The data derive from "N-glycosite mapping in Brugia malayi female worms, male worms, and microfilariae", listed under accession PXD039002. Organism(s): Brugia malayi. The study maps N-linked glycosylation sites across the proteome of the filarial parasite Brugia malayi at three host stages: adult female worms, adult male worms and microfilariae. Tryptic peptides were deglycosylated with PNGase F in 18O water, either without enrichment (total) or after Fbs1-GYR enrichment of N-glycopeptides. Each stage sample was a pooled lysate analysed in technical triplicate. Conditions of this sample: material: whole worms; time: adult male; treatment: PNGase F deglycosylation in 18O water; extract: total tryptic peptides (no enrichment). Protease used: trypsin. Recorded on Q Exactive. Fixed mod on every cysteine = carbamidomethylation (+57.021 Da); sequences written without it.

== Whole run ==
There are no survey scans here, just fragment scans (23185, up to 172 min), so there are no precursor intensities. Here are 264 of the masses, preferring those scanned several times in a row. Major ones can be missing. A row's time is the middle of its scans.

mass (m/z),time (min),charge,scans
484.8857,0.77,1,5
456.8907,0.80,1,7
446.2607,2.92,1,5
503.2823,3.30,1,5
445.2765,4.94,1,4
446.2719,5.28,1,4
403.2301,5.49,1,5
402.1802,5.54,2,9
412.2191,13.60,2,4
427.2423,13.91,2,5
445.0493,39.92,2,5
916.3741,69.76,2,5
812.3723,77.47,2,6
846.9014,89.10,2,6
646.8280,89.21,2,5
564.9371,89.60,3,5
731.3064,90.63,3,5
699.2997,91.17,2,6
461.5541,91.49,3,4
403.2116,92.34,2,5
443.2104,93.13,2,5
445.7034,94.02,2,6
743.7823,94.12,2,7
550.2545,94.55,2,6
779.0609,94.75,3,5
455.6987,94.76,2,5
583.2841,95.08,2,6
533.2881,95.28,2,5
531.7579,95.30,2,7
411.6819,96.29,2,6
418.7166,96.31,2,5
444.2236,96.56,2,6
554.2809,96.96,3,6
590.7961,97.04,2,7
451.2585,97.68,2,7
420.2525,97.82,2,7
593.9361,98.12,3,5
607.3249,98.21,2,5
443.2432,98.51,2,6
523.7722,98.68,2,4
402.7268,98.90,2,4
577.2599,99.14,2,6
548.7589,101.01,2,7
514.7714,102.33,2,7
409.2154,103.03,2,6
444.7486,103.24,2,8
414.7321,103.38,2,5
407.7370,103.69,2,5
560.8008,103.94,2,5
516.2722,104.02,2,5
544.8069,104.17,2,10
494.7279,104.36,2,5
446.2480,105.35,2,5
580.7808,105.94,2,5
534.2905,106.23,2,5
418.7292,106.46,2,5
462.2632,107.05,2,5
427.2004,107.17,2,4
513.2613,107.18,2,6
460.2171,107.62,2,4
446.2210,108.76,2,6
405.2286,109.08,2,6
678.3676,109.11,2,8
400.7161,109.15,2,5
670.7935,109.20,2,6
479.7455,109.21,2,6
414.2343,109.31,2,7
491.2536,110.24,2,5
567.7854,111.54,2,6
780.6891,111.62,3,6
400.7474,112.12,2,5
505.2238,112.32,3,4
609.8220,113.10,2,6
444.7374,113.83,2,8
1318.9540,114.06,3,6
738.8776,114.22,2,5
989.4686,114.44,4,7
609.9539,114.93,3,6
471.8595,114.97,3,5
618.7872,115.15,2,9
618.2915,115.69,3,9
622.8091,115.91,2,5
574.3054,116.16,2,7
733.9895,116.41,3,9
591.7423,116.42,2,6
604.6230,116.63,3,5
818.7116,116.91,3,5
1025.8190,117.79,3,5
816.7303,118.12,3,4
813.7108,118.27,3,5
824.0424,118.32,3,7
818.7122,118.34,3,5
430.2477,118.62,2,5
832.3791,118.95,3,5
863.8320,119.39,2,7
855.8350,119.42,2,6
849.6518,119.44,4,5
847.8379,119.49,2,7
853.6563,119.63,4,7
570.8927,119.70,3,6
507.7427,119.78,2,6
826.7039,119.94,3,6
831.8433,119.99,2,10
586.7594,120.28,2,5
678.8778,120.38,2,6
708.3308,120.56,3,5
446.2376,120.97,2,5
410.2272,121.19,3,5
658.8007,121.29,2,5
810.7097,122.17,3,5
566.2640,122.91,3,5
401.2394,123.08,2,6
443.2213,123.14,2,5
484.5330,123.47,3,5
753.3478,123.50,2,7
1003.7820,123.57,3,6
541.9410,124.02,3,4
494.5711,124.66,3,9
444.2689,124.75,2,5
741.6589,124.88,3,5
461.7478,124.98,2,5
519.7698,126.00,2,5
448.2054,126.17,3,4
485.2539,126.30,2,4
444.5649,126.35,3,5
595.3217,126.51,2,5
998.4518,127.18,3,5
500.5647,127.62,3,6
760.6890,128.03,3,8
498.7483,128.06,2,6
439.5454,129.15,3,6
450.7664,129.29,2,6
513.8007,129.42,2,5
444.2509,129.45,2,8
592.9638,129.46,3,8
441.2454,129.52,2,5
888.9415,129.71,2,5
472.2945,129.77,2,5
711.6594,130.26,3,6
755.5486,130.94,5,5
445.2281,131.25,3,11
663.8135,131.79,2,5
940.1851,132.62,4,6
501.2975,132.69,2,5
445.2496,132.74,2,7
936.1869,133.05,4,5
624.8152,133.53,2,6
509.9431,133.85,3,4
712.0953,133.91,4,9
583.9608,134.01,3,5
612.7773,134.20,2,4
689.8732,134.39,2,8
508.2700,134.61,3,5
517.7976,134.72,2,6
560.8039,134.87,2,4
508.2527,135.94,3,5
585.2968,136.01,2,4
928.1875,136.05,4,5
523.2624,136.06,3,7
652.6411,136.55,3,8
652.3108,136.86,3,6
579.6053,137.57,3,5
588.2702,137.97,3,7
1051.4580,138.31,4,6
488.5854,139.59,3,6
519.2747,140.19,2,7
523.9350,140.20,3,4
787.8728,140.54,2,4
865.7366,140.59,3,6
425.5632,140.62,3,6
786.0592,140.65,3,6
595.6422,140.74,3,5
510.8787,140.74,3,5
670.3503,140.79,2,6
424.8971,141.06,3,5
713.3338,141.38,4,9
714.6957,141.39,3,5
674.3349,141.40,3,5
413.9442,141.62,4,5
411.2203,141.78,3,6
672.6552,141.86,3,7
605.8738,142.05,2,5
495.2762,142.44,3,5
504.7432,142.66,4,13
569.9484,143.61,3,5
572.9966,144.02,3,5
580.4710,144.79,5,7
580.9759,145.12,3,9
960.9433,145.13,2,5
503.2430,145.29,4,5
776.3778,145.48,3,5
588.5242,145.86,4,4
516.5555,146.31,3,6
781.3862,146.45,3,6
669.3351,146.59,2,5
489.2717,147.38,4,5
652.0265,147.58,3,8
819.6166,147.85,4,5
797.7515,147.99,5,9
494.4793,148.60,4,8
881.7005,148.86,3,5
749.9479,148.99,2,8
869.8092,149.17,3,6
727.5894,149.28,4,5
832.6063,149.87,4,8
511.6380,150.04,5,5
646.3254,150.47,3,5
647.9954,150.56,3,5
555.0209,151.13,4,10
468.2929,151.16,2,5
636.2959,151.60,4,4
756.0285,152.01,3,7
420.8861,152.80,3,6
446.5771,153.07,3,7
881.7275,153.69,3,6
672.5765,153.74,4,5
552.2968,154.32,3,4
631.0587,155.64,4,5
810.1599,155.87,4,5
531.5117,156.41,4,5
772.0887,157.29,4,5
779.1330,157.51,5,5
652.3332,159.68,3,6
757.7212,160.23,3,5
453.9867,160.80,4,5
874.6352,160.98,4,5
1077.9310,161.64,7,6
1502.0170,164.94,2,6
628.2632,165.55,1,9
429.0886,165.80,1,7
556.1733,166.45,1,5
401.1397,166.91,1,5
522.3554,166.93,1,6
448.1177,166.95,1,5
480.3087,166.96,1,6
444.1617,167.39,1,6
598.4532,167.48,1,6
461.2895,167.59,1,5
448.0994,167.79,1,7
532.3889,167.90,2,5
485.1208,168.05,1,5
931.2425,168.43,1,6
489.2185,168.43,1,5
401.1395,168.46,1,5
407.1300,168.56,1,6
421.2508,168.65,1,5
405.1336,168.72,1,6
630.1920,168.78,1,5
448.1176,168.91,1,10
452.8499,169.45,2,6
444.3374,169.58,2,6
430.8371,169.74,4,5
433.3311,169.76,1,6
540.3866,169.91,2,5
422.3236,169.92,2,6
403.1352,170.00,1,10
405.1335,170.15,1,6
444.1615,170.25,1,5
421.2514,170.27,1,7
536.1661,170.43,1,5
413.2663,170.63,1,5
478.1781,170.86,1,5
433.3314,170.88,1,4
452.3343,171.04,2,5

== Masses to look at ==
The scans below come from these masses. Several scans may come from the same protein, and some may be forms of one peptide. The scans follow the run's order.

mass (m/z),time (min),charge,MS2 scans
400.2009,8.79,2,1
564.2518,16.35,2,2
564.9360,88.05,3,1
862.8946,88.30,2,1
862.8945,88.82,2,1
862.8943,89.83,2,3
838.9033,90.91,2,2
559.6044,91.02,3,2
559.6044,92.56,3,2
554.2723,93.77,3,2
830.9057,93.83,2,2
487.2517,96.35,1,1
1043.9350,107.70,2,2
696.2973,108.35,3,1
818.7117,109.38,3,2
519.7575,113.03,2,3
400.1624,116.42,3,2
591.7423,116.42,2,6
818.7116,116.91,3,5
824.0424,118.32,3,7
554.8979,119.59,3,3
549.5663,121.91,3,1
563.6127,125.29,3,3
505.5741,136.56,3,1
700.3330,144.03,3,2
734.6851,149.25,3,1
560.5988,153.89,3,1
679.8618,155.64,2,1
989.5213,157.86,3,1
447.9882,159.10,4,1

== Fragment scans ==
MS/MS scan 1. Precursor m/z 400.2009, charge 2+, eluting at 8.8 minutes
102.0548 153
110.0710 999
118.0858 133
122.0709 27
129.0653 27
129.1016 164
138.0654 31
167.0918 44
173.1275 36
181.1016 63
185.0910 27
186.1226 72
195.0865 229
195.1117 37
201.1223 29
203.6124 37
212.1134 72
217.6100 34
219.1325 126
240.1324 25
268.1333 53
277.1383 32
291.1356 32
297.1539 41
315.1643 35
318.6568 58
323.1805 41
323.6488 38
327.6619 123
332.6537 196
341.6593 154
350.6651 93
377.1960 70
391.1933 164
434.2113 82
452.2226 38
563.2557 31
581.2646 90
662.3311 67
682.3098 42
Putative peptide: HGKEETV
Confidence: very high
From: Large ribosomal subunit protein uL2 (Bma-rpl-2, A0A1U7F2U9)
Annotated peaks: imm. E 102.0548, imm. H 110.0710, y1 118.0858, a2 167.0918, internal-GK 186.1226, b2 195.0865, y2-18 201.1223, b4-18^2 217.6100, y2 219.1325, b5^2 291.1356, internal-GKE-18 297.1539, internal-GKE 315.1643, b3 323.1805, b6-18^2 332.6537, b6^2 341.6593, prec-18^2 391.1933, b4-18 434.2113, b4 452.2226, b5-18 563.2557, b5 581.2646, y6 662.3311, b6 682.3098

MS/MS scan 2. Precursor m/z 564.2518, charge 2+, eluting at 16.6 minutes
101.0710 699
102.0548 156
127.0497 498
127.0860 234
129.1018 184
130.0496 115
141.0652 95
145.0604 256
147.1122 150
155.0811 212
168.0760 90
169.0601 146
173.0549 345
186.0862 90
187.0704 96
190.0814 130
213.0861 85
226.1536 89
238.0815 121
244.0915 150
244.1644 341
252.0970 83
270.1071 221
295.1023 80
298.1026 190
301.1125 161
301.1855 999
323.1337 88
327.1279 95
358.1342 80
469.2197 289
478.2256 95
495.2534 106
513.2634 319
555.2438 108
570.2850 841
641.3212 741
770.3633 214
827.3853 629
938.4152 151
Putative peptide: GDQGEAGPDGPK
Confidence: very high
From: Bm11071 (bma-col-181, A0A0K0IQI8)
Annotated peaks: imm. Q 101.0710, imm. E 102.0548, internal-GP-28 127.0860, y1-18 129.1018, a2 145.0604, y1 147.1122, internal-GP 155.0811, internal-GE-18 169.0601, b2 173.0549, internal-QG 186.0862, internal-GE 187.0704, internal-PD 213.0861, y2-18 226.1536, internal-DQ 244.0915, y2 244.1644, internal-GPD 270.1071, b3 301.1125, y3 301.1855, internal-GPDG 327.1279, b4 358.1342, y10-18^2 469.2197, y10^2 478.2256, y5-18 495.2534, y5 513.2634, prec-18^2 555.2438, y6 570.2850, y7 641.3212, y8 770.3633, y9 827.3853, y10-17 938.4152

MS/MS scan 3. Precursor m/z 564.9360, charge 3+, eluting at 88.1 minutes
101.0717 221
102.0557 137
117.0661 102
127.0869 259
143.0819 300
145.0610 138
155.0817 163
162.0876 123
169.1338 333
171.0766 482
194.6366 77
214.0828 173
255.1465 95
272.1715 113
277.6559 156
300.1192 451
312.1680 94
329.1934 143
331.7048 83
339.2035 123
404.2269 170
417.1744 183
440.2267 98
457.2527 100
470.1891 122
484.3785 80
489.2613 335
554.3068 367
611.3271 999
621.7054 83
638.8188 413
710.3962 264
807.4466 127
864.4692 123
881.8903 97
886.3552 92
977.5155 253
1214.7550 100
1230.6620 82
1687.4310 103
Putative peptide: GSSGQP[Oxidation]GEP[Oxidation]GPVGPQGPR
Confidence: moderate
From: Bm11071 (bma-col-181, A0A0K0IQI8), if the peptide is right
Annotated peaks: imm. Q 101.0717, imm. E 102.0557, a2 117.0661, internal-GP-28 127.0869, internal-P[Oxidation]G-28 143.0819, b2 145.0610, internal-GP 155.0817, internal-P[Oxidation]G 171.0766, b3-18 214.0828, y2-17 255.1465, y2 272.1715, y5^2 277.6559, internal-P[Oxidation]GE 300.1192, y3-17 312.1680, y3 329.1934, y8^2 404.2269, b5 417.1744, y4-17 440.2267, y4 457.2527, internal-P[Oxidation]GEP[Oxidation]G 470.1891, y10^2 489.2613, y5 554.3068, y6 611.3271, y13^2 638.8188, y7 710.3962, y8 807.4466, y9 864.4692, b10 886.3552, y10 977.5155

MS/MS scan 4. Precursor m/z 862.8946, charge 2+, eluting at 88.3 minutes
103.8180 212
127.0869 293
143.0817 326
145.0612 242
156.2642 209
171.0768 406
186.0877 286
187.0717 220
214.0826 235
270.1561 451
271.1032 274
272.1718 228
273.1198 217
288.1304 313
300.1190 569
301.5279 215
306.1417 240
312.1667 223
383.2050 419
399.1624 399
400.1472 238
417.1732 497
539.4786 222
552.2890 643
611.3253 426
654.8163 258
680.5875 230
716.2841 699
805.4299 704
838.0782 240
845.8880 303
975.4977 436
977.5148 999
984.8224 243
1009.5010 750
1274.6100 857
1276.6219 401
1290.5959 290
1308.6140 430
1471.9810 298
Putative peptide: GSSGQP[Oxidation]GEP[Oxidation]GP[Oxidation]VGP[Oxidation]QGPR
Confidence: very low
From: Bm11071 (bma-col-181, A0A0K0IQI8), if the peptide is right
Annotated peaks: b2 145.0612, b3-18 214.0826, b4-18 271.1032, y2 272.1718, internal-SGQ 273.1198, internal-P[Oxidation]GE 300.1190, y3-17 312.1667, b5-18 399.1624, b5-17 400.1472, b5 417.1732, y13^2 654.8163, b8 716.2841, y10 1009.5010, y13-18 1290.5959, y13 1308.6140

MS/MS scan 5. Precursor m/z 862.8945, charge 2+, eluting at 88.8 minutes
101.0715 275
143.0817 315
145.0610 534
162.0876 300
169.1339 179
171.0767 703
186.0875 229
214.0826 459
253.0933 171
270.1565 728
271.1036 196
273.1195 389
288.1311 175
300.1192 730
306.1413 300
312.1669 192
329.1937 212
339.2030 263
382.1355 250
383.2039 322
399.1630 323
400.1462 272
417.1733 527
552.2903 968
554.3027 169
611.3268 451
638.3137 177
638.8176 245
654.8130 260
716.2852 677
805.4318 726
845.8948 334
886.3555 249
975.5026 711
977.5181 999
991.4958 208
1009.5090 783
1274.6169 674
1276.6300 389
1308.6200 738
Putative peptide: GSSGQP[Oxidation]GEP[Oxidation]GP[Oxidation]VGP[Oxidation]QGPR
Confidence: low
From: Bm11071 (bma-col-181, A0A0K0IQI8), if the peptide is right
Annotated peaks: imm. Q 101.0715, b2 145.0610, b3-18 214.0826, b4-18 271.1036, internal-SGQ 273.1195, internal-P[Oxidation]GE 300.1192, y3-17 312.1669, y3 329.1937, b5-18 399.1630, b5-17 400.1462, b5 417.1733, y13^2 654.8130, b8 716.2852, b10 886.3555, y10 1009.5090, y13 1308.6200

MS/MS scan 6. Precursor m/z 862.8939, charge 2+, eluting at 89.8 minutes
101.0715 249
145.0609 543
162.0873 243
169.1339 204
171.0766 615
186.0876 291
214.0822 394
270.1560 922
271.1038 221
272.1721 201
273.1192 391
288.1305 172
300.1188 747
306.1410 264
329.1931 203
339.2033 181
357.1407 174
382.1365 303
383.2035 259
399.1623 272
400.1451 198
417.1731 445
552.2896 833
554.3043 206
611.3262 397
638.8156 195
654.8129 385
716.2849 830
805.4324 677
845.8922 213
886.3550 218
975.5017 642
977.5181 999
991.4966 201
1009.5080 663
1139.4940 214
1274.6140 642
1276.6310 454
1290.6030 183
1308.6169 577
Putative peptide: no confident match

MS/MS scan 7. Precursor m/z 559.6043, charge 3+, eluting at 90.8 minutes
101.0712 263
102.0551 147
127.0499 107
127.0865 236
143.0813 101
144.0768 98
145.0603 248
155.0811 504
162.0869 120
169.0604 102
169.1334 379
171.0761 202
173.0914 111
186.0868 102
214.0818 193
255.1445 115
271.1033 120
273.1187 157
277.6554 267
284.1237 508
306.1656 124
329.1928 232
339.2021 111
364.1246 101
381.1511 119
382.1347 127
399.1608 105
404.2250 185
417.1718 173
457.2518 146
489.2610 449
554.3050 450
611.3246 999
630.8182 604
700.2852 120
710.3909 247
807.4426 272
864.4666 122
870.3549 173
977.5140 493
Putative peptide: GSSGQPGEP[Oxidation]GPVGPQGPR
Confidence: high
From: Bm11071 (bma-col-181, A0A0K0IQI8)
Annotated peaks: imm. Q 101.0712, imm. E 102.0551, b2-18 127.0499, internal-PG-28 127.0865, internal-P[Oxidation]G-28 143.0813, b2 145.0603, internal-PG 155.0811, internal-P[Oxidation]G 171.0761, internal-GQ 186.0868, b3-18 214.0818, y2-17 255.1445, b4-18 271.1033, internal-SGQ 273.1187, y5^2 277.6554, internal-PGE 284.1237, y6^2 306.1656, y3 329.1928, b5-18 399.1608, y8^2 404.2250, b5 417.1718, y4 457.2518, y10^2 489.2610, y5 554.3050, y6 611.3246, y13^2 630.8182, b8 700.2852, y7 710.3909, y8 807.4426, y9 864.4666, b10 870.3549, y10 977.5140

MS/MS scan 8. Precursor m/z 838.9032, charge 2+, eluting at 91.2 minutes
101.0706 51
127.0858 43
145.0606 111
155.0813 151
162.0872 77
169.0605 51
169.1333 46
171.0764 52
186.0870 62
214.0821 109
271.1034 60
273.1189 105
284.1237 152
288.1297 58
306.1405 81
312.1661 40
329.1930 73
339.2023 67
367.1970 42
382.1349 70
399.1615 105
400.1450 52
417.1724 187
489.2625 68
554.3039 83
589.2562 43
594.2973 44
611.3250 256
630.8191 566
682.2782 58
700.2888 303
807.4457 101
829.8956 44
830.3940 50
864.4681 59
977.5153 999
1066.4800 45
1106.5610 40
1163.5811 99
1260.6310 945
The same neutral mass as scan 7, at another charge and at about the same time. Recurring here: that scan's y3, y5, y6, y8, y9, y10, y10^2 and y13^2.
Putative peptide: GSSGQPGEP[Oxidation]GPVGPQGPR
Confidence: high
From: Bm11071 (bma-col-181, A0A0K0IQI8)
Annotated peaks: imm. Q 101.0706, internal-PG-28 127.0858, b2 145.0606, internal-PG 155.0813, internal-P[Oxidation]G 171.0764, internal-GQ 186.0870, b3-18 214.0821, b4-18 271.1034, internal-SGQ 273.1189, internal-PGE 284.1237, y3-17 312.1661, y3 329.1930, internal-P[Oxidation]GPV 367.1970, b5-18 399.1615, b5-17 400.1450, b5 417.1724, y10^2 489.2625, y5 554.3039, y6-17 594.2973, y6 611.3250, y13^2 630.8191, b8-18 682.2782, b8 700.2888, y8 807.4457, prec-18^2 829.8956, prec-17^2 830.3940, y9 864.4681, y10 977.5153, b12 1066.4800, y11 1106.5610, y12 1163.5811, y13 1260.6310

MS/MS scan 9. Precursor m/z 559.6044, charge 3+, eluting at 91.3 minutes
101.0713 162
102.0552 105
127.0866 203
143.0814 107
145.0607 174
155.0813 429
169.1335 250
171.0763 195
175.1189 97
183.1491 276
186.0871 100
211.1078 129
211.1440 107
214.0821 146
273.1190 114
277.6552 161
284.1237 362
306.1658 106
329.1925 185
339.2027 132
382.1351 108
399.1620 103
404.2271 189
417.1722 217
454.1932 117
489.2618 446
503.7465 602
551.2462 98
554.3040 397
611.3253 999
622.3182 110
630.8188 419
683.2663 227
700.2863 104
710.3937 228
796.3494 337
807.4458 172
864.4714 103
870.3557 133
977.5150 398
Same precursor as scan 7. The peaks in common include scan 7's y6^2, y7, y8, y8^2, y9, y10, y10^2 and y13^2.
Putative peptide: GSSGQPGEP[Oxidation]GPVGPQGPR
Confidence: high
From: Bm11071 (bma-col-181, A0A0K0IQI8)
Annotated peaks: imm. Q 101.0713, imm. E 102.0552, internal-PG-28 127.0866, internal-P[Oxidation]G-28 143.0814, b2 145.0607, internal-PG 155.0813, internal-P[Oxidation]G 171.0763, y1 175.1189, internal-GQ 186.0871, b3-18 214.0821, internal-SGQ 273.1190, y5^2 277.6552, internal-PGE 284.1237, y6^2 306.1658, y3 329.1925, b5-18 399.1620, y8^2 404.2271, b5 417.1722, internal-PGEP[Oxidation]G 454.1932, y10^2 489.2618, internal-PGEP[Oxidation]GP 551.2462, y5 554.3040, y6 611.3253, y13^2 630.8188, b8-17 683.2663, b8 700.2863, y7 710.3937, y8 807.4458, y9 864.4714, b10 870.3557, y10 977.5150

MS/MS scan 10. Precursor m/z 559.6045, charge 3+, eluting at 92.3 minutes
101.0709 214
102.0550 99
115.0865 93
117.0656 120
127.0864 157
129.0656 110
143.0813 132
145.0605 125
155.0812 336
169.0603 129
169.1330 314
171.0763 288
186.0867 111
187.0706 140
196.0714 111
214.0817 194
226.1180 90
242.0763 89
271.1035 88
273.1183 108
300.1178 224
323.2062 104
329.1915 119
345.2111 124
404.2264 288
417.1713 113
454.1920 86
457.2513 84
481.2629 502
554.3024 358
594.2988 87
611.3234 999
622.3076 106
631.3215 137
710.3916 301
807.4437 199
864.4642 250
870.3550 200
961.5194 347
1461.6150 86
Same neutral mass as scan 8, at another charge. A modification may sit on another residue here, which would move the fragments between the two sites. Shared peaks include scan 8's b2, b5, y3, y5, y6, y8 and y9.
Putative peptide: GSSGQP[Oxidation]GEPGPVGPQGPR
Confidence: moderate
From: Bm11071 (bma-col-181, A0A0K0IQI8), if the peptide is right
Annotated peaks: imm. Q 101.0709, imm. E 102.0550, a2 117.0656, internal-PG-28 127.0864, internal-P[Oxidation]G-28 143.0813, b2 145.0605, internal-PG 155.0812, internal-GE-18 169.0603, internal-P[Oxidation]G 171.0763, internal-GQ 186.0867, internal-GE 187.0706, b3-18 214.0817, internal-PQ 226.1180, b4-18 271.1035, internal-SGQ 273.1183, internal-P[Oxidation]GE 300.1178, y3 329.1915, y8^2 404.2264, b5 417.1713, internal-P[Oxidation]GEPG 454.1920, y4 457.2513, y10^2 481.2629, y5 554.3024, y6-17 594.2988, y6 611.3234, y13-17^2 622.3076, y7 710.3916, y8 807.4437, y9 864.4642, b10 870.3550, y10 961.5194

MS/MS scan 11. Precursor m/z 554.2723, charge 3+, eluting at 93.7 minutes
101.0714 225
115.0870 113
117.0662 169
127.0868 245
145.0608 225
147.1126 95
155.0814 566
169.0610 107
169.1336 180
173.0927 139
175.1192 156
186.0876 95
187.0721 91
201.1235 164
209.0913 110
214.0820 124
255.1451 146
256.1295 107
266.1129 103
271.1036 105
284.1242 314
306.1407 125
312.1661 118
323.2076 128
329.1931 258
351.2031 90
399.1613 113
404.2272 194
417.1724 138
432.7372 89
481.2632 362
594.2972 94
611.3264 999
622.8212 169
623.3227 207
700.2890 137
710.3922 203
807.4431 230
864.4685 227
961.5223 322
Compared with scan 7, the neutral mass is about 16.00 Da lighter. Shared peaks include that scan's b5, b8, y3, y6, y7, y8, y8^2 and y9. Moved by the same mass, divided by the ion's charge: that scan's y10 to 961.5223, y10^2 to 481.2632, y13^2 to 622.8212.
Putative peptide: GSSGQPGEPGPVGPQGPR
Confidence: very high
From: Bm11071 (bma-col-181, A0A0K0IQI8)
Annotated peaks: imm. Q 101.0714, a2 117.0662, internal-PG-28 127.0868, b2 145.0608, internal-PG 155.0814, internal-GE-18 169.0610, y1 175.1192, internal-GQ 186.0876, internal-GE 187.0721, b3-18 214.0820, y2-17 255.1451, internal-PGE-18 266.1129, b4-18 271.1036, internal-PGE 284.1242, y3-17 312.1661, y3 329.1931, internal-PGPV 351.2031, b5-18 399.1613, y8^2 404.2272, b5 417.1724, y9^2 432.7372, y10^2 481.2632, y6-17 594.2972, y6 611.3264, y13^2 622.8212, y13^2 iso1 623.3227, b8 700.2890, y7 710.3922, y8 807.4431, y9 864.4685, y10 961.5223

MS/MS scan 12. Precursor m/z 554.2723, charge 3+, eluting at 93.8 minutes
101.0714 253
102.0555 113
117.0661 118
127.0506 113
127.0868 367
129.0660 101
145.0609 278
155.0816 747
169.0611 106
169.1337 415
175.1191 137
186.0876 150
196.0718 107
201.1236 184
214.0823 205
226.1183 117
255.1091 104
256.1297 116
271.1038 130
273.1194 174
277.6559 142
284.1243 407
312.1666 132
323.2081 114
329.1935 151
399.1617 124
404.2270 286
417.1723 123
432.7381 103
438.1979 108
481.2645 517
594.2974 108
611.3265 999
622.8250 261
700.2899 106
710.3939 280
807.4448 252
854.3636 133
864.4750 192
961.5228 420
Same precursor as scan 11 and at about the same time. The peaks in common include that scan's y7, y8, y8^2, y9, y9^2, y10, y10^2 and y13^2.
Putative peptide: GSSGQPGEPGPVGPQGPR
Confidence: very high
From: Bm11071 (bma-col-181, A0A0K0IQI8)
Annotated peaks: imm. Q 101.0714, imm. E 102.0555, a2 117.0661, b2-18 127.0506, internal-PG-28 127.0868, b2 145.0609, internal-PG 155.0816, y1 175.1191, internal-GQ 186.0876, b3-18 214.0823, internal-QP 226.1183, internal-SGQ-18 255.1091, b4-18 271.1038, internal-SGQ 273.1194, y5^2 277.6559, internal-PGE 284.1243, y3-17 312.1666, y3 329.1935, b5-18 399.1617, y8^2 404.2270, b5 417.1723, y9^2 432.7381, internal-PGEPG 438.1979, y10^2 481.2645, y6-17 594.2974, y6 611.3265, y13^2 622.8250, b8 700.2899, y7 710.3939, y8 807.4448, b10 854.3636, y9 864.4750, y10 961.5228

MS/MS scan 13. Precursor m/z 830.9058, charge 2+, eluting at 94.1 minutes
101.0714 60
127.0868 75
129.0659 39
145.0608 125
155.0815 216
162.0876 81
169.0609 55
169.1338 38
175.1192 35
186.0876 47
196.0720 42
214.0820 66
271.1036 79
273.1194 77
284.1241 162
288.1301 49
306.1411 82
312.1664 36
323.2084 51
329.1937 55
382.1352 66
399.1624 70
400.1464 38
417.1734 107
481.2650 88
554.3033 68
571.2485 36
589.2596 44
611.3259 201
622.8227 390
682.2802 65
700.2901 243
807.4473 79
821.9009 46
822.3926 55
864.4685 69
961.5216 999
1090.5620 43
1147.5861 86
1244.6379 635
The same neutral mass as scan 11, at another charge and at about the same time. The peaks in common include that scan's y1, y3, y6, y8, y9, y10, y10^2 and y13^2.
Putative peptide: GSSGQPGEPGPVGPQGPR
Confidence: very high
From: Bm11071 (bma-col-181, A0A0K0IQI8)
Annotated peaks: imm. Q 101.0714, internal-PG-28 127.0868, b2 145.0608, internal-PG 155.0815, y1 175.1192, internal-GQ 186.0876, b3-18 214.0820, b4-18 271.1036, internal-SGQ 273.1194, internal-PGE 284.1241, y3-17 312.1664, y3 329.1937, b5-18 399.1624, b5-17 400.1464, b5 417.1734, y10^2 481.2650, y5 554.3033, b7 571.2485, y6 611.3259, y13^2 622.8227, b8-18 682.2802, b8 700.2901, y8 807.4473, prec-18^2 821.9009, prec-17^2 822.3926, y9 864.4685, y10 961.5216, y11 1090.5620, y12 1147.5861, y13 1244.6379

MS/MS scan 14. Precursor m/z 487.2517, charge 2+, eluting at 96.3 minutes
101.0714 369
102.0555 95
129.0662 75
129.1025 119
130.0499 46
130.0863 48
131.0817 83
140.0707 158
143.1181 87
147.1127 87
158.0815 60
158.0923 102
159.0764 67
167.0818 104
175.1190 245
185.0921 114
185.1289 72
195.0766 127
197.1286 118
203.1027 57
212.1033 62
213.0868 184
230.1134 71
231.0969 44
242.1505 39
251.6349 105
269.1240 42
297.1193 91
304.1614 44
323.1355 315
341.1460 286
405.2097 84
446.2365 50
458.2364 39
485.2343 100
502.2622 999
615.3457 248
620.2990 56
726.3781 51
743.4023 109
Putative peptide: ETQLPTER
Confidence: very high
From: Bm11071 (bma-col-181, A0A0K0IQI8)
Annotated peaks: imm. Q 101.0714, a1 102.0555, y1-17 158.0923, y1 175.1190, a2 203.1027, internal-TQ-18 212.1033, b2-18 213.0868, internal-TQ 230.1134, b2 231.0969, internal-QL 242.1505, y4^2 251.6349, y2 304.1614, b3-18 341.1460, y3 405.2097, y4-17 485.2343, y4 502.2622, y5 615.3457, y6-17 726.3781, y6 743.4023

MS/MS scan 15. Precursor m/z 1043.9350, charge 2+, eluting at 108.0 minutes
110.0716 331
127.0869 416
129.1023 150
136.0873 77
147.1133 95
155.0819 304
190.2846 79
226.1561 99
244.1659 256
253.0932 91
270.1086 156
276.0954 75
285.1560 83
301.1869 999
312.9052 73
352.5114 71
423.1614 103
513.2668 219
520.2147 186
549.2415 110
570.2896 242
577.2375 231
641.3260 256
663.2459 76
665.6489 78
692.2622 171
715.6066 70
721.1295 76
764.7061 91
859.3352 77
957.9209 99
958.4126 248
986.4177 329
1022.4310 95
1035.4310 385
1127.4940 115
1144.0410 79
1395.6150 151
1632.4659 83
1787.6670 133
Compared with scan 2, this peptide measures about 959.37 Da heavier. The peaks in common include scan 2's y1, y2, y3, y5, y6 and y7. Moved by the same mass, divided by the ion's charge: that scan's y10^2 to 957.9209 (y20^2 here).
Putative peptide: DGPP[Oxidation]GHDGPNGDQGEAGPDGPK
Confidence: moderate
From: Bm11071 (bma-col-181, A0A0K0IQI8), if the peptide is right
Annotated peaks: imm. H 110.0716, internal-GP-28 127.0869, y1-18 129.1023, y1 147.1133, internal-GP 155.0819, y2-18 226.1561, y2 244.1659, internal-HD 253.0932, b3 270.1086, y3 301.1869, internal-P[Oxidation]GHD 423.1614, y5 513.2668, internal-PP[Oxidation]GHD 520.2147, a6 549.2415, y6 570.2896, b6 577.2375, y7 641.3260, b7 692.2622, y20^2 957.9209, y21^2 986.4177, prec-17^2 1035.4310, y12 1127.4940, y15 1395.6150

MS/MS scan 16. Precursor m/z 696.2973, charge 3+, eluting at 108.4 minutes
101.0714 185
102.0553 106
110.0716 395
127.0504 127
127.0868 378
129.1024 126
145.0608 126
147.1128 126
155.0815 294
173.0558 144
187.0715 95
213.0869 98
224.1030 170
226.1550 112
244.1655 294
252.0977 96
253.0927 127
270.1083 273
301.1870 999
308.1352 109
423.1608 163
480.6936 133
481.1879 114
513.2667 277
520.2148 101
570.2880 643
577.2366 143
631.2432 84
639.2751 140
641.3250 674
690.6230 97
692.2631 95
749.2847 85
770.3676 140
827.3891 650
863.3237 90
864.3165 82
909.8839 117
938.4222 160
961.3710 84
Compared with scan 2, this peptide measures about 959.38 Da heavier. The peaks in common include scan 2's y1, y2, y3, y5, y6, y7, y8 and y9.
Putative peptide: DGPP[Oxidation]GHDGPNGDQGEAGPDGPK
Confidence: moderate
From: Bm11071 (bma-col-181, A0A0K0IQI8), if the peptide is right
Annotated peaks: imm. Q 101.0714, imm. E 102.0553, imm. H 110.0716, internal-GP-28 127.0868, y1-18 129.1024, a2 145.0608, y1 147.1128, internal-GP 155.0815, b2 173.0558, internal-GE 187.0715, internal-PD 213.0869, y2-18 226.1550, y2 244.1655, b3-18 252.0977, internal-HD 253.0927, b3 270.1083, y3 301.1870, internal-P[Oxidation]GH 308.1352, internal-P[Oxidation]GHD 423.1608, b10^2 480.6936, y5 513.2667, internal-PP[Oxidation]GHD 520.2148, y6 570.2880, b6 577.2366, y7 641.3250, prec-17^3 690.6230, b7 692.2631, b8 749.2847, y8 770.3676, y9 827.3891, y10-17 938.4222

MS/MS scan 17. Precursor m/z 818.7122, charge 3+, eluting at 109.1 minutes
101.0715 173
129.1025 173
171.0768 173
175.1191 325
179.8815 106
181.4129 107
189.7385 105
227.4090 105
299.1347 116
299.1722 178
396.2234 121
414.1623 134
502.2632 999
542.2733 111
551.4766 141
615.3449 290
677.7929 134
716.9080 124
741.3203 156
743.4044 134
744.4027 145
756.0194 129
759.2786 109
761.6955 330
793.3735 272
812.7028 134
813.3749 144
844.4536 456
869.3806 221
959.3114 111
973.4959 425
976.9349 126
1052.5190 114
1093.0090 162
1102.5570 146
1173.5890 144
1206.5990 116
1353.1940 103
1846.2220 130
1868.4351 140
Putative peptide: DGPP[Oxidation]GKP[Oxidation]GMP[Oxidation]GQDAQETQLPTER
Confidence: very low
From: Bm11071 (bma-col-181, A0A0K0IQI8), if the peptide is right
Annotated peaks: imm. Q 101.0715, internal-P[Oxidation]G 171.0768, y1 175.1191, internal-P[Oxidation]GQ 299.1347, y5-18^2 299.1722, internal-PP[Oxidation]GK 396.2234, internal-P[Oxidation]GQD 414.1623, y4 502.2632, y9-18^2 542.2733, y5 615.3449, b15^2 741.3203, y6 743.4044, y14^2 793.3735, prec-18^3 812.7028, y7 844.4536, b9 869.3806, y8 973.4959, b19^2 976.9349, y20^2 1093.0090

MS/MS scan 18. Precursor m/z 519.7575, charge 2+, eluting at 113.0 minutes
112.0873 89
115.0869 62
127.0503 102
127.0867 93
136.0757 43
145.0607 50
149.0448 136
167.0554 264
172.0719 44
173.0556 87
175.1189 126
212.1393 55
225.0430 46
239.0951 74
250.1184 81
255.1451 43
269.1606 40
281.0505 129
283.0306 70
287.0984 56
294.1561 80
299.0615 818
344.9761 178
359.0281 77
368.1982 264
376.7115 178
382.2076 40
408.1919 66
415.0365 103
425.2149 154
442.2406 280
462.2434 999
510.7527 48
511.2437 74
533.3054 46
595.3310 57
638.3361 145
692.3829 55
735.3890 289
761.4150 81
Putative peptide: DGNPGRP[Oxidation]GPR
Confidence: moderate
From: Bm11071 (bma-col-181, A0A0K0IQI8), if the peptide is right
Annotated peaks: imm. R-17 112.0873, a2 145.0607, internal-GN 172.0719, b2 173.0556, y1 175.1189, y2-17 255.1451, b3 287.0984, y7-17^2 368.1982, y7^2 376.7115, y4-17 425.2149, y4 442.2406, y9^2 462.2434, prec-18^2 510.7527, prec-17^2 511.2437, y6-17 638.3361, y7-17 735.3890

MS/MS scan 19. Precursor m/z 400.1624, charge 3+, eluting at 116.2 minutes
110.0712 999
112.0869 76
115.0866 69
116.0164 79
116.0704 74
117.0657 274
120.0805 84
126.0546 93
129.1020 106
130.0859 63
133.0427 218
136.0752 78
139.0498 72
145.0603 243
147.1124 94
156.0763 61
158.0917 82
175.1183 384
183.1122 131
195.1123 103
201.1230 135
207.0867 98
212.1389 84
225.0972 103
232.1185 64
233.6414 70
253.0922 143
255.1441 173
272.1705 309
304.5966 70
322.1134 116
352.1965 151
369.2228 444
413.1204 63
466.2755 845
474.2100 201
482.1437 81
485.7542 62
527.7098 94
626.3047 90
Putative peptide: GSCDH[Oxidation]CPPPR
Confidence: moderate
From: Bm11071 (bma-col-181, A0A0K0IQI8), if the peptide is right
Annotated peaks: imm. H 110.0712, imm. R-17 112.0869, a2 117.0657, imm. C(cam) 133.0427, b2 145.0603, y1-17 158.0917, y1 175.1183, internal-PP 195.1123, y4^2 233.6414, y2-17 255.1441, y2 272.1705, y3-17 352.1965, y3 369.2228, y4 466.2755, y8^2 527.7098, y5 626.3047

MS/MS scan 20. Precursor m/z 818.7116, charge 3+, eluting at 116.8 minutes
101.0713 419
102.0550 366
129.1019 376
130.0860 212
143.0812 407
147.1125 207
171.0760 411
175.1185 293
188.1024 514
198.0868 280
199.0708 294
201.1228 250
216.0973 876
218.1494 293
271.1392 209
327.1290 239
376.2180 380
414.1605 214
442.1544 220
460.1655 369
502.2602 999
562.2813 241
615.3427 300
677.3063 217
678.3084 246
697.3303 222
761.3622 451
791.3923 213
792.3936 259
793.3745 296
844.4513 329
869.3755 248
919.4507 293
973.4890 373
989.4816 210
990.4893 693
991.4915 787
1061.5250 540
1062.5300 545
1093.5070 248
Putative peptide: DGPP[Oxidation]GKP[Oxidation]GMP[Oxidation]GQDAQETQLPTER
Confidence: very low
From: Bm11071 (bma-col-181, A0A0K0IQI8), if the peptide is right
Annotated peaks: imm. Q 101.0713, imm. E 102.0550, y1 175.1185, y4 502.2602, y5 615.3427, y21^3 761.3622, y14^2 793.3745, y7 844.4513, b9 869.3755, y8 973.4890

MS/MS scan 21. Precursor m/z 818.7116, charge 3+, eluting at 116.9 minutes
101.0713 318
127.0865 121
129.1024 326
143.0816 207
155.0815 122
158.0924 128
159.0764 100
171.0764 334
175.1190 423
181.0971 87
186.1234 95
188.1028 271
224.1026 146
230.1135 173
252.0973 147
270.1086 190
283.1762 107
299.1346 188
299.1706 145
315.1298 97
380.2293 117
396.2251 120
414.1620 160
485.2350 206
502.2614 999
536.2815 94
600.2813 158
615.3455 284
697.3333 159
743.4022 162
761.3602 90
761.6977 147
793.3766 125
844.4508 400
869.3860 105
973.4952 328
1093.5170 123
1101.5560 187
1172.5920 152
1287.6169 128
Compared with scan 14, this peptide measures about 1480.62 Da heavier. The peaks in common include that scan's y1, y4, y5 and y6.
Putative peptide: DGPP[Oxidation]GKP[Oxidation]GMP[Oxidation]GQDAQETQLPTER
Confidence: low
Other candidates: DGPPGKP[Oxidation]GM[Oxidation]P[Oxidation]GQDAQETQLPTER [very low]; DGPP[Oxidation]GKPGM[Oxidation]P[Oxidation]GQDAQETQLPTER [very low]
From: Bm11071 (bma-col-181, A0A0K0IQI8), if the peptide is right
Annotated peaks (top candidate): imm. Q 101.0713, internal-GP-28 127.0865, internal-P[Oxidation]G-28 143.0816, internal-GP 155.0815, y1-17 158.0924, internal-P[Oxidation]G 171.0764, y1 175.1190, internal-GK 186.1234, internal-TQ 230.1135, b3-18 252.0973, b3 270.1086, internal-P[Oxidation]GQ 299.1346, y5-18^2 299.1706, internal-QDA 315.1298, internal-PP[Oxidation]GK 396.2251, internal-P[Oxidation]GQD 414.1620, y4-17 485.2350, y4 502.2614, internal-P[Oxidation]GKP[Oxidation]GM 600.2813, y5 615.3455, y6 743.4022, y21^3 761.3602, y21^3 iso1 761.6977, y14^2 793.3766, y7 844.4508, b9 869.3860, y8 973.4952, y9 1101.5560, y10 1172.5920, y11 1287.6169

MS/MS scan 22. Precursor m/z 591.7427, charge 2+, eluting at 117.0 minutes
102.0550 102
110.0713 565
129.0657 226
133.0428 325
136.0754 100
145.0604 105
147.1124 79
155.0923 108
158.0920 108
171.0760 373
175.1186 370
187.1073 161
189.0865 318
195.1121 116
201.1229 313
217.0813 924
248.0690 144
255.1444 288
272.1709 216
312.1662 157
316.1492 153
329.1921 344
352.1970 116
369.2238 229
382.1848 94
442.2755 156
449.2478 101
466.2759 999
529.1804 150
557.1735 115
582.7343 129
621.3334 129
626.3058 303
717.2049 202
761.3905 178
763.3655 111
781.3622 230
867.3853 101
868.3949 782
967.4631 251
Putative peptide: GSCDHCPPPR
Confidence: very high
From: Bm11071 (bma-col-181, A0A0K0IQI8)
Annotated peaks: imm. H 110.0713, imm. C(cam) 133.0428, b2 145.0604, y1-17 158.0920, y1 175.1186, internal-PP 195.1121, internal-SC 248.0690, y2-17 255.1444, y2 272.1709, y3-17 352.1970, y3 369.2238, y6^2 382.1848, y4-17 449.2478, y4 466.2759, a5 529.1804, b5 557.1735, prec-18^2 582.7343, y5 626.3058, b6 717.2049, y6 763.3655

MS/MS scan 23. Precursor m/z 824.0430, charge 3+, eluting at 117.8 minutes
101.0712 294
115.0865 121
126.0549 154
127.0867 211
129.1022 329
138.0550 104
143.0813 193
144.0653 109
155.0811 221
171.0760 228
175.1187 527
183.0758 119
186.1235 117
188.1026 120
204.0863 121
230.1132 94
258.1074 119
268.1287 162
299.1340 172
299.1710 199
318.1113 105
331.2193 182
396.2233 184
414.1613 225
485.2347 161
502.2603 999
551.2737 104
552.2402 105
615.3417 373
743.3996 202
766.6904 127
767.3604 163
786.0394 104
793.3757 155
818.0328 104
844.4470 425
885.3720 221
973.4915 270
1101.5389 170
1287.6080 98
Putative peptide: DGPP[Oxidation]GKP[Oxidation]GM[Oxidation]P[Oxidation]GQDAQETQLPTER
Confidence: very low
Other candidates: DGP[Oxidation]P[Oxidation]GKP[Oxidation]GMP[Oxidation]GQDAQETQLPTER [very low]
From: Bm11071 (bma-col-181, A0A0K0IQI8), if the peptide is right
Annotated peaks (top candidate): imm. Q 101.0712, internal-GP-28 127.0867, internal-P[Oxidation]G-28 143.0813, internal-GP 155.0811, internal-P[Oxidation]G 171.0760, y1 175.1187, internal-GK 186.1235, internal-TQ 230.1132, internal-QE 258.1074, internal-GPP[Oxidation] 268.1287, internal-P[Oxidation]GQ 299.1340, y5-18^2 299.1710, internal-P[Oxidation]GM[Oxidation] 318.1113, internal-PP[Oxidation]GK 396.2233, internal-P[Oxidation]GQD 414.1613, y4-17 485.2347, y4 502.2603, y9^2 551.2737, y5 615.3417, y6 743.3996, y21^3 766.6904, y14^2 793.3757, prec-18^3 818.0328, y7 844.4470, b9 885.3720, y8 973.4915, y9 1101.5389, y11 1287.6080

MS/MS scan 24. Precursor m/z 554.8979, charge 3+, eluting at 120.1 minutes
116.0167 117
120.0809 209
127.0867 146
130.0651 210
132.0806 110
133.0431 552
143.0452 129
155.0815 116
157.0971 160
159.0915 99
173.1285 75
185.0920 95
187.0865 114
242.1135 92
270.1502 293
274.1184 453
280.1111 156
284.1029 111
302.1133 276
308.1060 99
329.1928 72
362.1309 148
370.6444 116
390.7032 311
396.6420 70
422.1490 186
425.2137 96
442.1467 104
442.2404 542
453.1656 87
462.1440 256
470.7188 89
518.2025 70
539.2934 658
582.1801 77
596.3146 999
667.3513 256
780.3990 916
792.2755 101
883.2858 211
Putative peptide: DWCFNCP[Oxidation]AGPP[Oxidation]GPR
Confidence: high
From: Bm11071 (bma-col-181, A0A0K0IQI8)
Annotated peaks: imm. F 120.0809, internal-GP-28 127.0867, imm. C(cam) 133.0431, internal-GP 155.0815, internal-P[Oxidation]A-28 157.0971, imm. W 159.0915, internal-P[Oxidation]A 185.0920, internal-P[Oxidation]AG 242.1135, y5^2 270.1502, a2 274.1184, internal-CF-28 280.1111, b2-18 284.1029, b2 302.1133, internal-CF 308.1060, y3 329.1928, y8^2 390.7032, internal-CFN 422.1490, y4-17 425.2137, y4 442.2404, b3 462.1440, y9^2 470.7188, y5 539.2934, internal-CFNC 582.1801, y6 596.3146, y7 667.3513, y8 780.3990, b6 883.2858

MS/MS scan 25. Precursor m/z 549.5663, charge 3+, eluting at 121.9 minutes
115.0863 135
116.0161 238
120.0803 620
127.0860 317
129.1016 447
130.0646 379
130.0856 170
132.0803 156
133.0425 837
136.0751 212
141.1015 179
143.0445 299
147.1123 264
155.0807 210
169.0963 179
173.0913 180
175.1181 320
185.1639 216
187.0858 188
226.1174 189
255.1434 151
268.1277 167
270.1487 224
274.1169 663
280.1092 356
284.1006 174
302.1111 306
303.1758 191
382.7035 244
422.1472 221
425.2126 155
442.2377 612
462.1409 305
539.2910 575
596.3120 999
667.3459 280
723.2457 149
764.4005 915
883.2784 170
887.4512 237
Compared with scan 24, the neutral mass is about 15.99 Da lighter. Recurring here: that scan's b2, b3, b6, y4, y5, y5^2, y6 and y7. Shifted by that mass, divided by the ion's charge: scan 24's y8 to 764.4005, y8^2 to 382.7035.
Putative peptide: DWCFNCPAGPP[Oxidation]GPR
Confidence: moderate
From: Bm11071 (bma-col-181, A0A0K0IQI8), if the peptide is right
Annotated peaks: imm. F 120.0803, internal-GP-28 127.0860, imm. C(cam) 133.0425, internal-PA-28 141.1015, internal-GP 155.0807, internal-PA 169.0963, y1 175.1181, internal-PAG 226.1174, y2-17 255.1434, internal-GPP[Oxidation] 268.1277, y5^2 270.1487, a2 274.1169, b2-18 284.1006, b2 302.1111, y8^2 382.7035, internal-CFN 422.1472, y4-17 425.2126, y4 442.2377, b3 462.1409, y5 539.2910, y6 596.3120, y7 667.3459, b5 723.2457, y8 764.4005, b6 883.2784

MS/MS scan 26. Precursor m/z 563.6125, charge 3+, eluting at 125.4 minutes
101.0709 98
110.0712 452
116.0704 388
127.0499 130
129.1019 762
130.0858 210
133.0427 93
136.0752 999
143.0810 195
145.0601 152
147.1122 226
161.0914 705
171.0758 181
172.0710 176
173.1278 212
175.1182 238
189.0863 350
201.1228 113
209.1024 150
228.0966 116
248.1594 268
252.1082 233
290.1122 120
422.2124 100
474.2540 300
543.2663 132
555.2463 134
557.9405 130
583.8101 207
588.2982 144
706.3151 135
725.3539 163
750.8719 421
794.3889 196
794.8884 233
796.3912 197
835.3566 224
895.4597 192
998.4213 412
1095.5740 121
Putative peptide: TSGNYATVVAHNPETK
Confidence: very high
From: Large ribosomal subunit protein uL2 (Bma-rpl-2, A0A1U7F2U9)
Annotated peaks: imm. H 110.0712, y2-17^2 116.0704, internal-SG-18 127.0499, y1-18 129.1019, y1-17 130.0858, imm. Y 136.0752, internal-SG 145.0601, y1 147.1122, a2 161.0914, b2-18 171.0758, internal-GN 172.0710, internal-TV-28 173.1278, b2 189.0863, internal-TV 201.1228, internal-AH 209.1024, b3-18 228.0966, y2 248.1594, internal-HN 252.1082, internal-VAHN 422.2124, y4 474.2540, prec-17^3 557.9405, y11^2 583.8101, y5 588.2982, y6 725.3539, y14^2 750.8719, y15^2 794.3889, y15^2 iso1 794.8884, y7 796.3912, y8 895.4597, y10 1095.5740

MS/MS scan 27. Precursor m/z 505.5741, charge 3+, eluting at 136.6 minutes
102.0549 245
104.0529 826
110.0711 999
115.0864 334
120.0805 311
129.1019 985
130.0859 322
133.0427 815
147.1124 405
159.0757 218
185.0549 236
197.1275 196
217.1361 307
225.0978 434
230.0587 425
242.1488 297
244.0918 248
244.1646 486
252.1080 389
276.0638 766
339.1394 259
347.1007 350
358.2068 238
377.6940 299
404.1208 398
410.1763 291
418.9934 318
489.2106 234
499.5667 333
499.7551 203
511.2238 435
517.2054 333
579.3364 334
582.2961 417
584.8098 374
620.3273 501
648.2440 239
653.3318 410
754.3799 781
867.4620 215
Putative peptide: CDAGLMITASHNPK
Confidence: very high
From: Phosphoglucomutase/phosphomannomutase, C-terminal domain containing protein (A0A5S6PTA1)
Annotated peaks: imm. M 104.0529, imm. H 110.0711, y1-18 129.1019, y1-17 130.0859, a1 133.0427, y1 147.1124, internal-AS 159.0757, internal-SH 225.0978, internal-AGL 242.1488, internal-DAG 244.0918, y2 244.1646, internal-HN 252.1080, b2 276.0638, internal-SHN 339.1394, b3 347.1007, y3 358.2068, y7^2 377.6940, b4 404.1208, internal-ASHN 410.1763, a5 489.2106, prec-18^3 499.5667, y9^2 499.7551, b5 517.2054, y5 582.2961, y11^2 584.8098, y12^2 620.3273, b6 648.2440, y6 653.3318, y7 754.3799, y8 867.4620

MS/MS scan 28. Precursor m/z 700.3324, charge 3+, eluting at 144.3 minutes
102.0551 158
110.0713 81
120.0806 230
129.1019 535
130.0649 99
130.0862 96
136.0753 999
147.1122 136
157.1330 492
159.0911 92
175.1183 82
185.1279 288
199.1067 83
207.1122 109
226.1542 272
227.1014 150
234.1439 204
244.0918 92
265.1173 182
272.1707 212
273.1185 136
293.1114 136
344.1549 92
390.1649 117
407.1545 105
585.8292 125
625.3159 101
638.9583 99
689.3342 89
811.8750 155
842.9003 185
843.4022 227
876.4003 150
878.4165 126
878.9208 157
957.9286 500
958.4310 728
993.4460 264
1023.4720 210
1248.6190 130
Putative peptide: LAYENMEPKPEYWDVSK
Confidence: very high
From: Phosphoglucomutase/phosphomannomutase, C-terminal domain containing protein (A0A5S6PTA1)
Annotated peaks: imm. E 102.0551, y1-18 129.1019, y1-17 130.0862, imm. Y 136.0753, y1 147.1122, a2 157.1330, imm. W 159.0911, b2 185.1279, internal-EP-28 199.1067, internal-PK 226.1542, internal-EP 227.1014, y2 234.1439, internal-EN 244.0918, internal-YE-28 265.1173, internal-YE 293.1114, internal-PEY 390.1649, internal-YEN 407.1545, y15^3 638.9583, y11^2 689.3342, y13^2 811.8750, y14^2 876.4003, y15^2 957.9286, y15^2 iso1 958.4310, y16^2 993.4460, y8 1023.4720, y10 1248.6190

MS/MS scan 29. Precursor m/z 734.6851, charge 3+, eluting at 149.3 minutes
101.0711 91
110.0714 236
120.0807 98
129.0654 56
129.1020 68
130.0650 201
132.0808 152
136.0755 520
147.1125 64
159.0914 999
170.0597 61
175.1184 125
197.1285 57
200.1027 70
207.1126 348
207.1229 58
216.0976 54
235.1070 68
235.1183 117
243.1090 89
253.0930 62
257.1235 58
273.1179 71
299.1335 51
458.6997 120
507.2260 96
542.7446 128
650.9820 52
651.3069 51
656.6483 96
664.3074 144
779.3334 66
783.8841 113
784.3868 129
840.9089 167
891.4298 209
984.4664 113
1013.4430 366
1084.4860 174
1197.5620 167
Putative peptide: AYWTNGAQILAPHDSEICR
Confidence: very high
From: Phosphoglucomutase/phosphomannomutase, C-terminal domain containing protein (A0A5S6PTA1)
Annotated peaks: imm. Q 101.0711, imm. H 110.0714, internal-GA 129.0654, imm. Y 136.0755, imm. W 159.0914, y1 175.1184, internal-AQ 200.1027, a2 207.1126, internal-PH-28 207.1229, internal-TN 216.0976, b2 235.1070, internal-PH 235.1183, internal-NGA 243.1090, internal-HD 253.0930, internal-GAQ 257.1235, internal-TNG 273.1179, y7^2 458.6997, y8^2 507.2260, y9^2 542.7446, y17^3 656.6483, y5 664.3074, y6 779.3334, y14^2 783.8841, y14^2 iso1 784.3868, y15^2 840.9089, y16^2 891.4298, y17^2 984.4664, y8 1013.4430, y9 1084.4860, y10 1197.5620

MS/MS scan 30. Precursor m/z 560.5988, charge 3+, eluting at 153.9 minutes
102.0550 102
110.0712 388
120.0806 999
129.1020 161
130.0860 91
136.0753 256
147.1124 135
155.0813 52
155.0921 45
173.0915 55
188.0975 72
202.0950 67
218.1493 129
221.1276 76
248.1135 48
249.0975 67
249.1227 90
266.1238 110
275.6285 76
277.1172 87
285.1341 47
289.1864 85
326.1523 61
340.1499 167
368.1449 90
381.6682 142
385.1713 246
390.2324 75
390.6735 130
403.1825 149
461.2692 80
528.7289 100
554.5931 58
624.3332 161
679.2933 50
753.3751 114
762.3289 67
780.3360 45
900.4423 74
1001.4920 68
Putative peptide: HQHFETFEYATAAK
Confidence: very high
From: phenylalanine--tRNA ligase (Bm13984, A0A1P6BGA4)
Annotated peaks: imm. E 102.0550, imm. H 110.0712, imm. F 120.0806, y1-18 129.1020, y1-17 130.0860, imm. Y 136.0753, y1 147.1124, internal-AT-18 155.0813, internal-AT 173.0915, b3^2 202.0950, y2 218.1493, internal-TF-28 221.1276, b2-18 248.1135, b2-17 249.0975, internal-TF 249.1227, b2 266.1238, b4^2 275.6285, internal-FE 277.1172, internal-HF 285.1341, y3 289.1864, b5^2 340.1499, b6-18^2 381.6682, b3-18 385.1713, y4 390.2324, b6^2 390.6735, b3 403.1825, y5 461.2692, b8^2 528.7289, prec-18^3 554.5931, y6 624.3332, b5 679.2933, y7 753.3751, b6-18 762.3289, b6 780.3360, y8 900.4423, y9 1001.4920

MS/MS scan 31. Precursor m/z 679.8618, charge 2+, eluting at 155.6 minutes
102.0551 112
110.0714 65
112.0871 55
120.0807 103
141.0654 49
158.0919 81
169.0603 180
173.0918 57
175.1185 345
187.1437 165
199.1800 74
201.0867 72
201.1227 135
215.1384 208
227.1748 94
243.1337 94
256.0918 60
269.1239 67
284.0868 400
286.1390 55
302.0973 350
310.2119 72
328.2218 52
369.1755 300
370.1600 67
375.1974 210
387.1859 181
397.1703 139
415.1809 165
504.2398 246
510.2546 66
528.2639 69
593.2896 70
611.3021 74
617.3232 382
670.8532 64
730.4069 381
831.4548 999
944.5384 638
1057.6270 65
Putative peptide: EGDILTLLEAER
Confidence: very high
From: Small ribosomal subunit protein eS28 (bma-rps-28, A0A0K0J071)
Annotated peaks: a1 102.0551, imm. R-17 112.0871, y1-17 158.0919, b2-18 169.0603, internal-EA-28 173.0918, y1 175.1185, internal-LT-28 187.1437, internal-IL-28 199.1800, internal-EA 201.0867, internal-LT 215.1384, internal-IL 227.1748, internal-LE 243.1337, b3-18 284.0868, internal-GDI 286.1390, b3 302.0973, internal-ILT-18 310.2119, internal-ILT 328.2218, y3 375.1974, a4 387.1859, b4-18 397.1703, b4 415.1809, y4 504.2398, b5-18 510.2546, b5 528.2639, b6-18 611.3021, y5 617.3232, prec-18^2 670.8532, y6 730.4069, y7 831.4548, y8 944.5384, y9 1057.6270

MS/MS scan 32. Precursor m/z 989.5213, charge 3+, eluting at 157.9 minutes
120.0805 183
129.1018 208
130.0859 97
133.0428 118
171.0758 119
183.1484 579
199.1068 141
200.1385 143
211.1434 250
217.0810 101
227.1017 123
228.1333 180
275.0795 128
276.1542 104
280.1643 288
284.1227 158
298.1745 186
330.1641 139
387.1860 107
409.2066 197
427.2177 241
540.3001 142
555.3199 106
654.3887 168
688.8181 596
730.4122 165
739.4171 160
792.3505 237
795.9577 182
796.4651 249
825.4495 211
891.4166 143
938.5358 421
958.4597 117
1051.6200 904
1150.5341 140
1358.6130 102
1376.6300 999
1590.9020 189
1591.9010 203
Putative peptide: KAQVQVGNILPLSELPEGTTVCNLEEK
Confidence: high
From: Large ribosomal subunit protein uL2 (Bma-rpl-2, A0A1U7F2U9)
Annotated peaks: y1-18 129.1018, y1-17 130.0859, imm. C(cam) 133.0428, internal-LP-28 183.1484, internal-PE-28 199.1068, b2 200.1385, internal-LP 211.1434, internal-SE 217.0810, internal-PE 227.1017, internal-QV 228.1333, internal-CN 275.0795, y2 276.1542, internal-PLS-18 280.1643, internal-PEG 284.1227, internal-PLS 298.1745, internal-LSE 330.1641, y3-18 387.1860, internal-PLSE 427.2177, internal-PLSEL 540.3001, b5 555.3199, b6 654.3887, y12^2 688.8181, b14-18^2 730.4122, b14^2 739.4171, y6 792.3505, b15^2 795.9577, b15^2 iso1 796.4651, b8 825.4495, y7 891.4166, b9 938.5358, y17^2 958.4597, b10 1051.6200, y10 1150.5341, y12-18 1358.6130, y12 1376.6300, b15 1590.9020, b15 iso1 1591.9010

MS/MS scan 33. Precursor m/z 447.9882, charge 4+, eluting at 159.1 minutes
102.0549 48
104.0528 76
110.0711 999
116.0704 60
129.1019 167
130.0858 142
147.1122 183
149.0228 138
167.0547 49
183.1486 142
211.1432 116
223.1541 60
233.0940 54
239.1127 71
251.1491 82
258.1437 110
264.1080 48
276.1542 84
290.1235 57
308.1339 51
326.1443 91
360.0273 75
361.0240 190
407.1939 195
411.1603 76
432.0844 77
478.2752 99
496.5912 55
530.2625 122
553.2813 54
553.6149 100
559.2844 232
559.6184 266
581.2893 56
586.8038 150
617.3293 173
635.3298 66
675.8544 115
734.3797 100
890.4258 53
Putative peptide: LSTHPLLHSADPIMEK
Confidence: very high
From: Phosphoglucomutase/phosphomannomutase, C-terminal domain containing protein (A0A5S6PTA1)
Annotated peaks: imm. E 102.0549, imm. M 104.0528, imm. H 110.0711, y1-18 129.1019, y1-17 130.0858, y1 147.1122, internal-PL-28 183.1486, internal-PL 211.1432, internal-LH-28 223.1541, internal-TH 239.1127, internal-LH 251.1491, y2-18 258.1437, y2 276.1542, internal-STH-18 308.1339, internal-STH 326.1443, y3 407.1939, internal-HSAD 411.1603, y13^3 496.5912, y15^3 559.2844, y15^3 iso1 559.6184, b11^2 586.8038, y5 617.3293, b12^2 635.3298, y12^2 675.8544, y8 890.4258

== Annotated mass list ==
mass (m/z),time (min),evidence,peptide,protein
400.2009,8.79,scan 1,HGKEETV,Bma-rpl-2
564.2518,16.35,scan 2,GDQGEAGPDGPK,bma-col-181
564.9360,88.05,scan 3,GSSGQP[Oxidation]GEP[Oxidation]GPVGPQGPR (uncertain),"bma-col-181, if the peptide is right"
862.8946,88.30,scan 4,GSSGQP[Oxidation]GEP[Oxidation]GP[Oxidation]VGP[Oxidation]QGPR (only a guess),"bma-col-181, if the peptide is right"
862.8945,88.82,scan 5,GSSGQP[Oxidation]GEP[Oxidation]GP[Oxidation]VGP[Oxidation]QGPR (only a guess),"bma-col-181, if the peptide is right"
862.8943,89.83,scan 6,unknown,-
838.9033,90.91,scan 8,GSSGQPGEP[Oxidation]GPVGPQGPR,bma-col-181
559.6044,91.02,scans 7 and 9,GSSGQPGEP[Oxidation]GPVGPQGPR,bma-col-181
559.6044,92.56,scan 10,GSSGQP[Oxidation]GEPGPVGPQGPR (uncertain),"bma-col-181, if the peptide is right"
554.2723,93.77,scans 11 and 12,GSSGQPGEPGPVGPQGPR,bma-col-181
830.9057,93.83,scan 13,GSSGQPGEPGPVGPQGPR,bma-col-181
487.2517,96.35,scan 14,ETQLPTER,bma-col-181
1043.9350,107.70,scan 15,DGPP[Oxidation]GHDGPNGDQGEAGPDGPK (uncertain),"bma-col-181, if the peptide is right"
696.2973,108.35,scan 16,DGPP[Oxidation]GHDGPNGDQGEAGPDGPK (uncertain),"bma-col-181, if the peptide is right"
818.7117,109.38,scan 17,DGPP[Oxidation]GKP[Oxidation]GMP[Oxidation]GQDAQETQLPTER (only a guess),"bma-col-181, if the peptide is right"
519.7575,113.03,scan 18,DGNPGRP[Oxidation]GPR (uncertain),"bma-col-181, if the peptide is right"
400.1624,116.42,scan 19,GSCDH[Oxidation]CPPPR (uncertain),"bma-col-181, if the peptide is right"
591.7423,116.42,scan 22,GSCDHCPPPR,bma-col-181
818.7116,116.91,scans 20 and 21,DGPP[Oxidation]GKP[Oxidation]GMP[Oxidation]GQDAQETQLPTER (uncertain),"bma-col-181, if the peptide is right"
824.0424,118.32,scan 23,DGPP[Oxidation]GKP[Oxidation]GM[Oxidation]P[Oxidation]GQDAQETQLPTER (only a guess),"bma-col-181, if the peptide is right"
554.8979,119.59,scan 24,DWCFNCP[Oxidation]AGPP[Oxidation]GPR,bma-col-181
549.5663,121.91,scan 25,DWCFNCPAGPP[Oxidation]GPR (uncertain),"bma-col-181, if the peptide is right"
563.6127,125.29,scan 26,TSGNYATVVAHNPETK,Bma-rpl-2
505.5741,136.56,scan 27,CDAGLMITASHNPK,"Phosphoglucomutase/phosphomannomutase, C-terminal domain containing protein (A0A5S6PTA1)"
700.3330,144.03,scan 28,LAYENMEPKPEYWDVSK,"Phosphoglucomutase/phosphomannomutase, C-terminal domain containing protein (A0A5S6PTA1)"
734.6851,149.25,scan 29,AYWTNGAQILAPHDSEICR,"Phosphoglucomutase/phosphomannomutase, C-terminal domain containing protein (A0A5S6PTA1)"
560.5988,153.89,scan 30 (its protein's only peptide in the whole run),HQHFETFEYATAAK,phenylalanine--tRNA ligase (A0A1P6BGA4) (rests on one peptide)
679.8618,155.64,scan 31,EGDILTLLEAER,bma-rps-28
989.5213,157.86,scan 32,KAQVQVGNILPLSELPEGTTVCNLEEK,Bma-rpl-2
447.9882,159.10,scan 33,LSTHPLLHSADPIMEK,"Phosphoglucomutase/phosphomannomutase, C-terminal domain containing protein (A0A5S6PTA1)"

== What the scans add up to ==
- Scans 1, 26 and 32: 3 peptides of Large ribosomal subunit protein uL2 (Bma-rpl-2, A0A1U7F2U9). These scans cover residues 121-147, 157-172 and 282-288 of its 288 residues.
- Scans 2, 7, 8, 9, 11, 12, 13, 14, 22 and 24: 5 peptides of Bm11071 (bma-col-181, A0A0K0IQI8). These scans cover residues 132-153, 169-186 and 263-284 of its 289 residues. Scans 3, 4, 5, 10, 15, 16, 17, 18, 19, 20, 21, 23 and 25 may belong here too.
- Scans 27, 28, 29 and 33: 4 peptides of Phosphoglucomutase/phosphomannomutase, C-terminal domain containing protein (A0A5S6PTA1). These scans cover residues 138-151 and 158-209 of its 591 residues.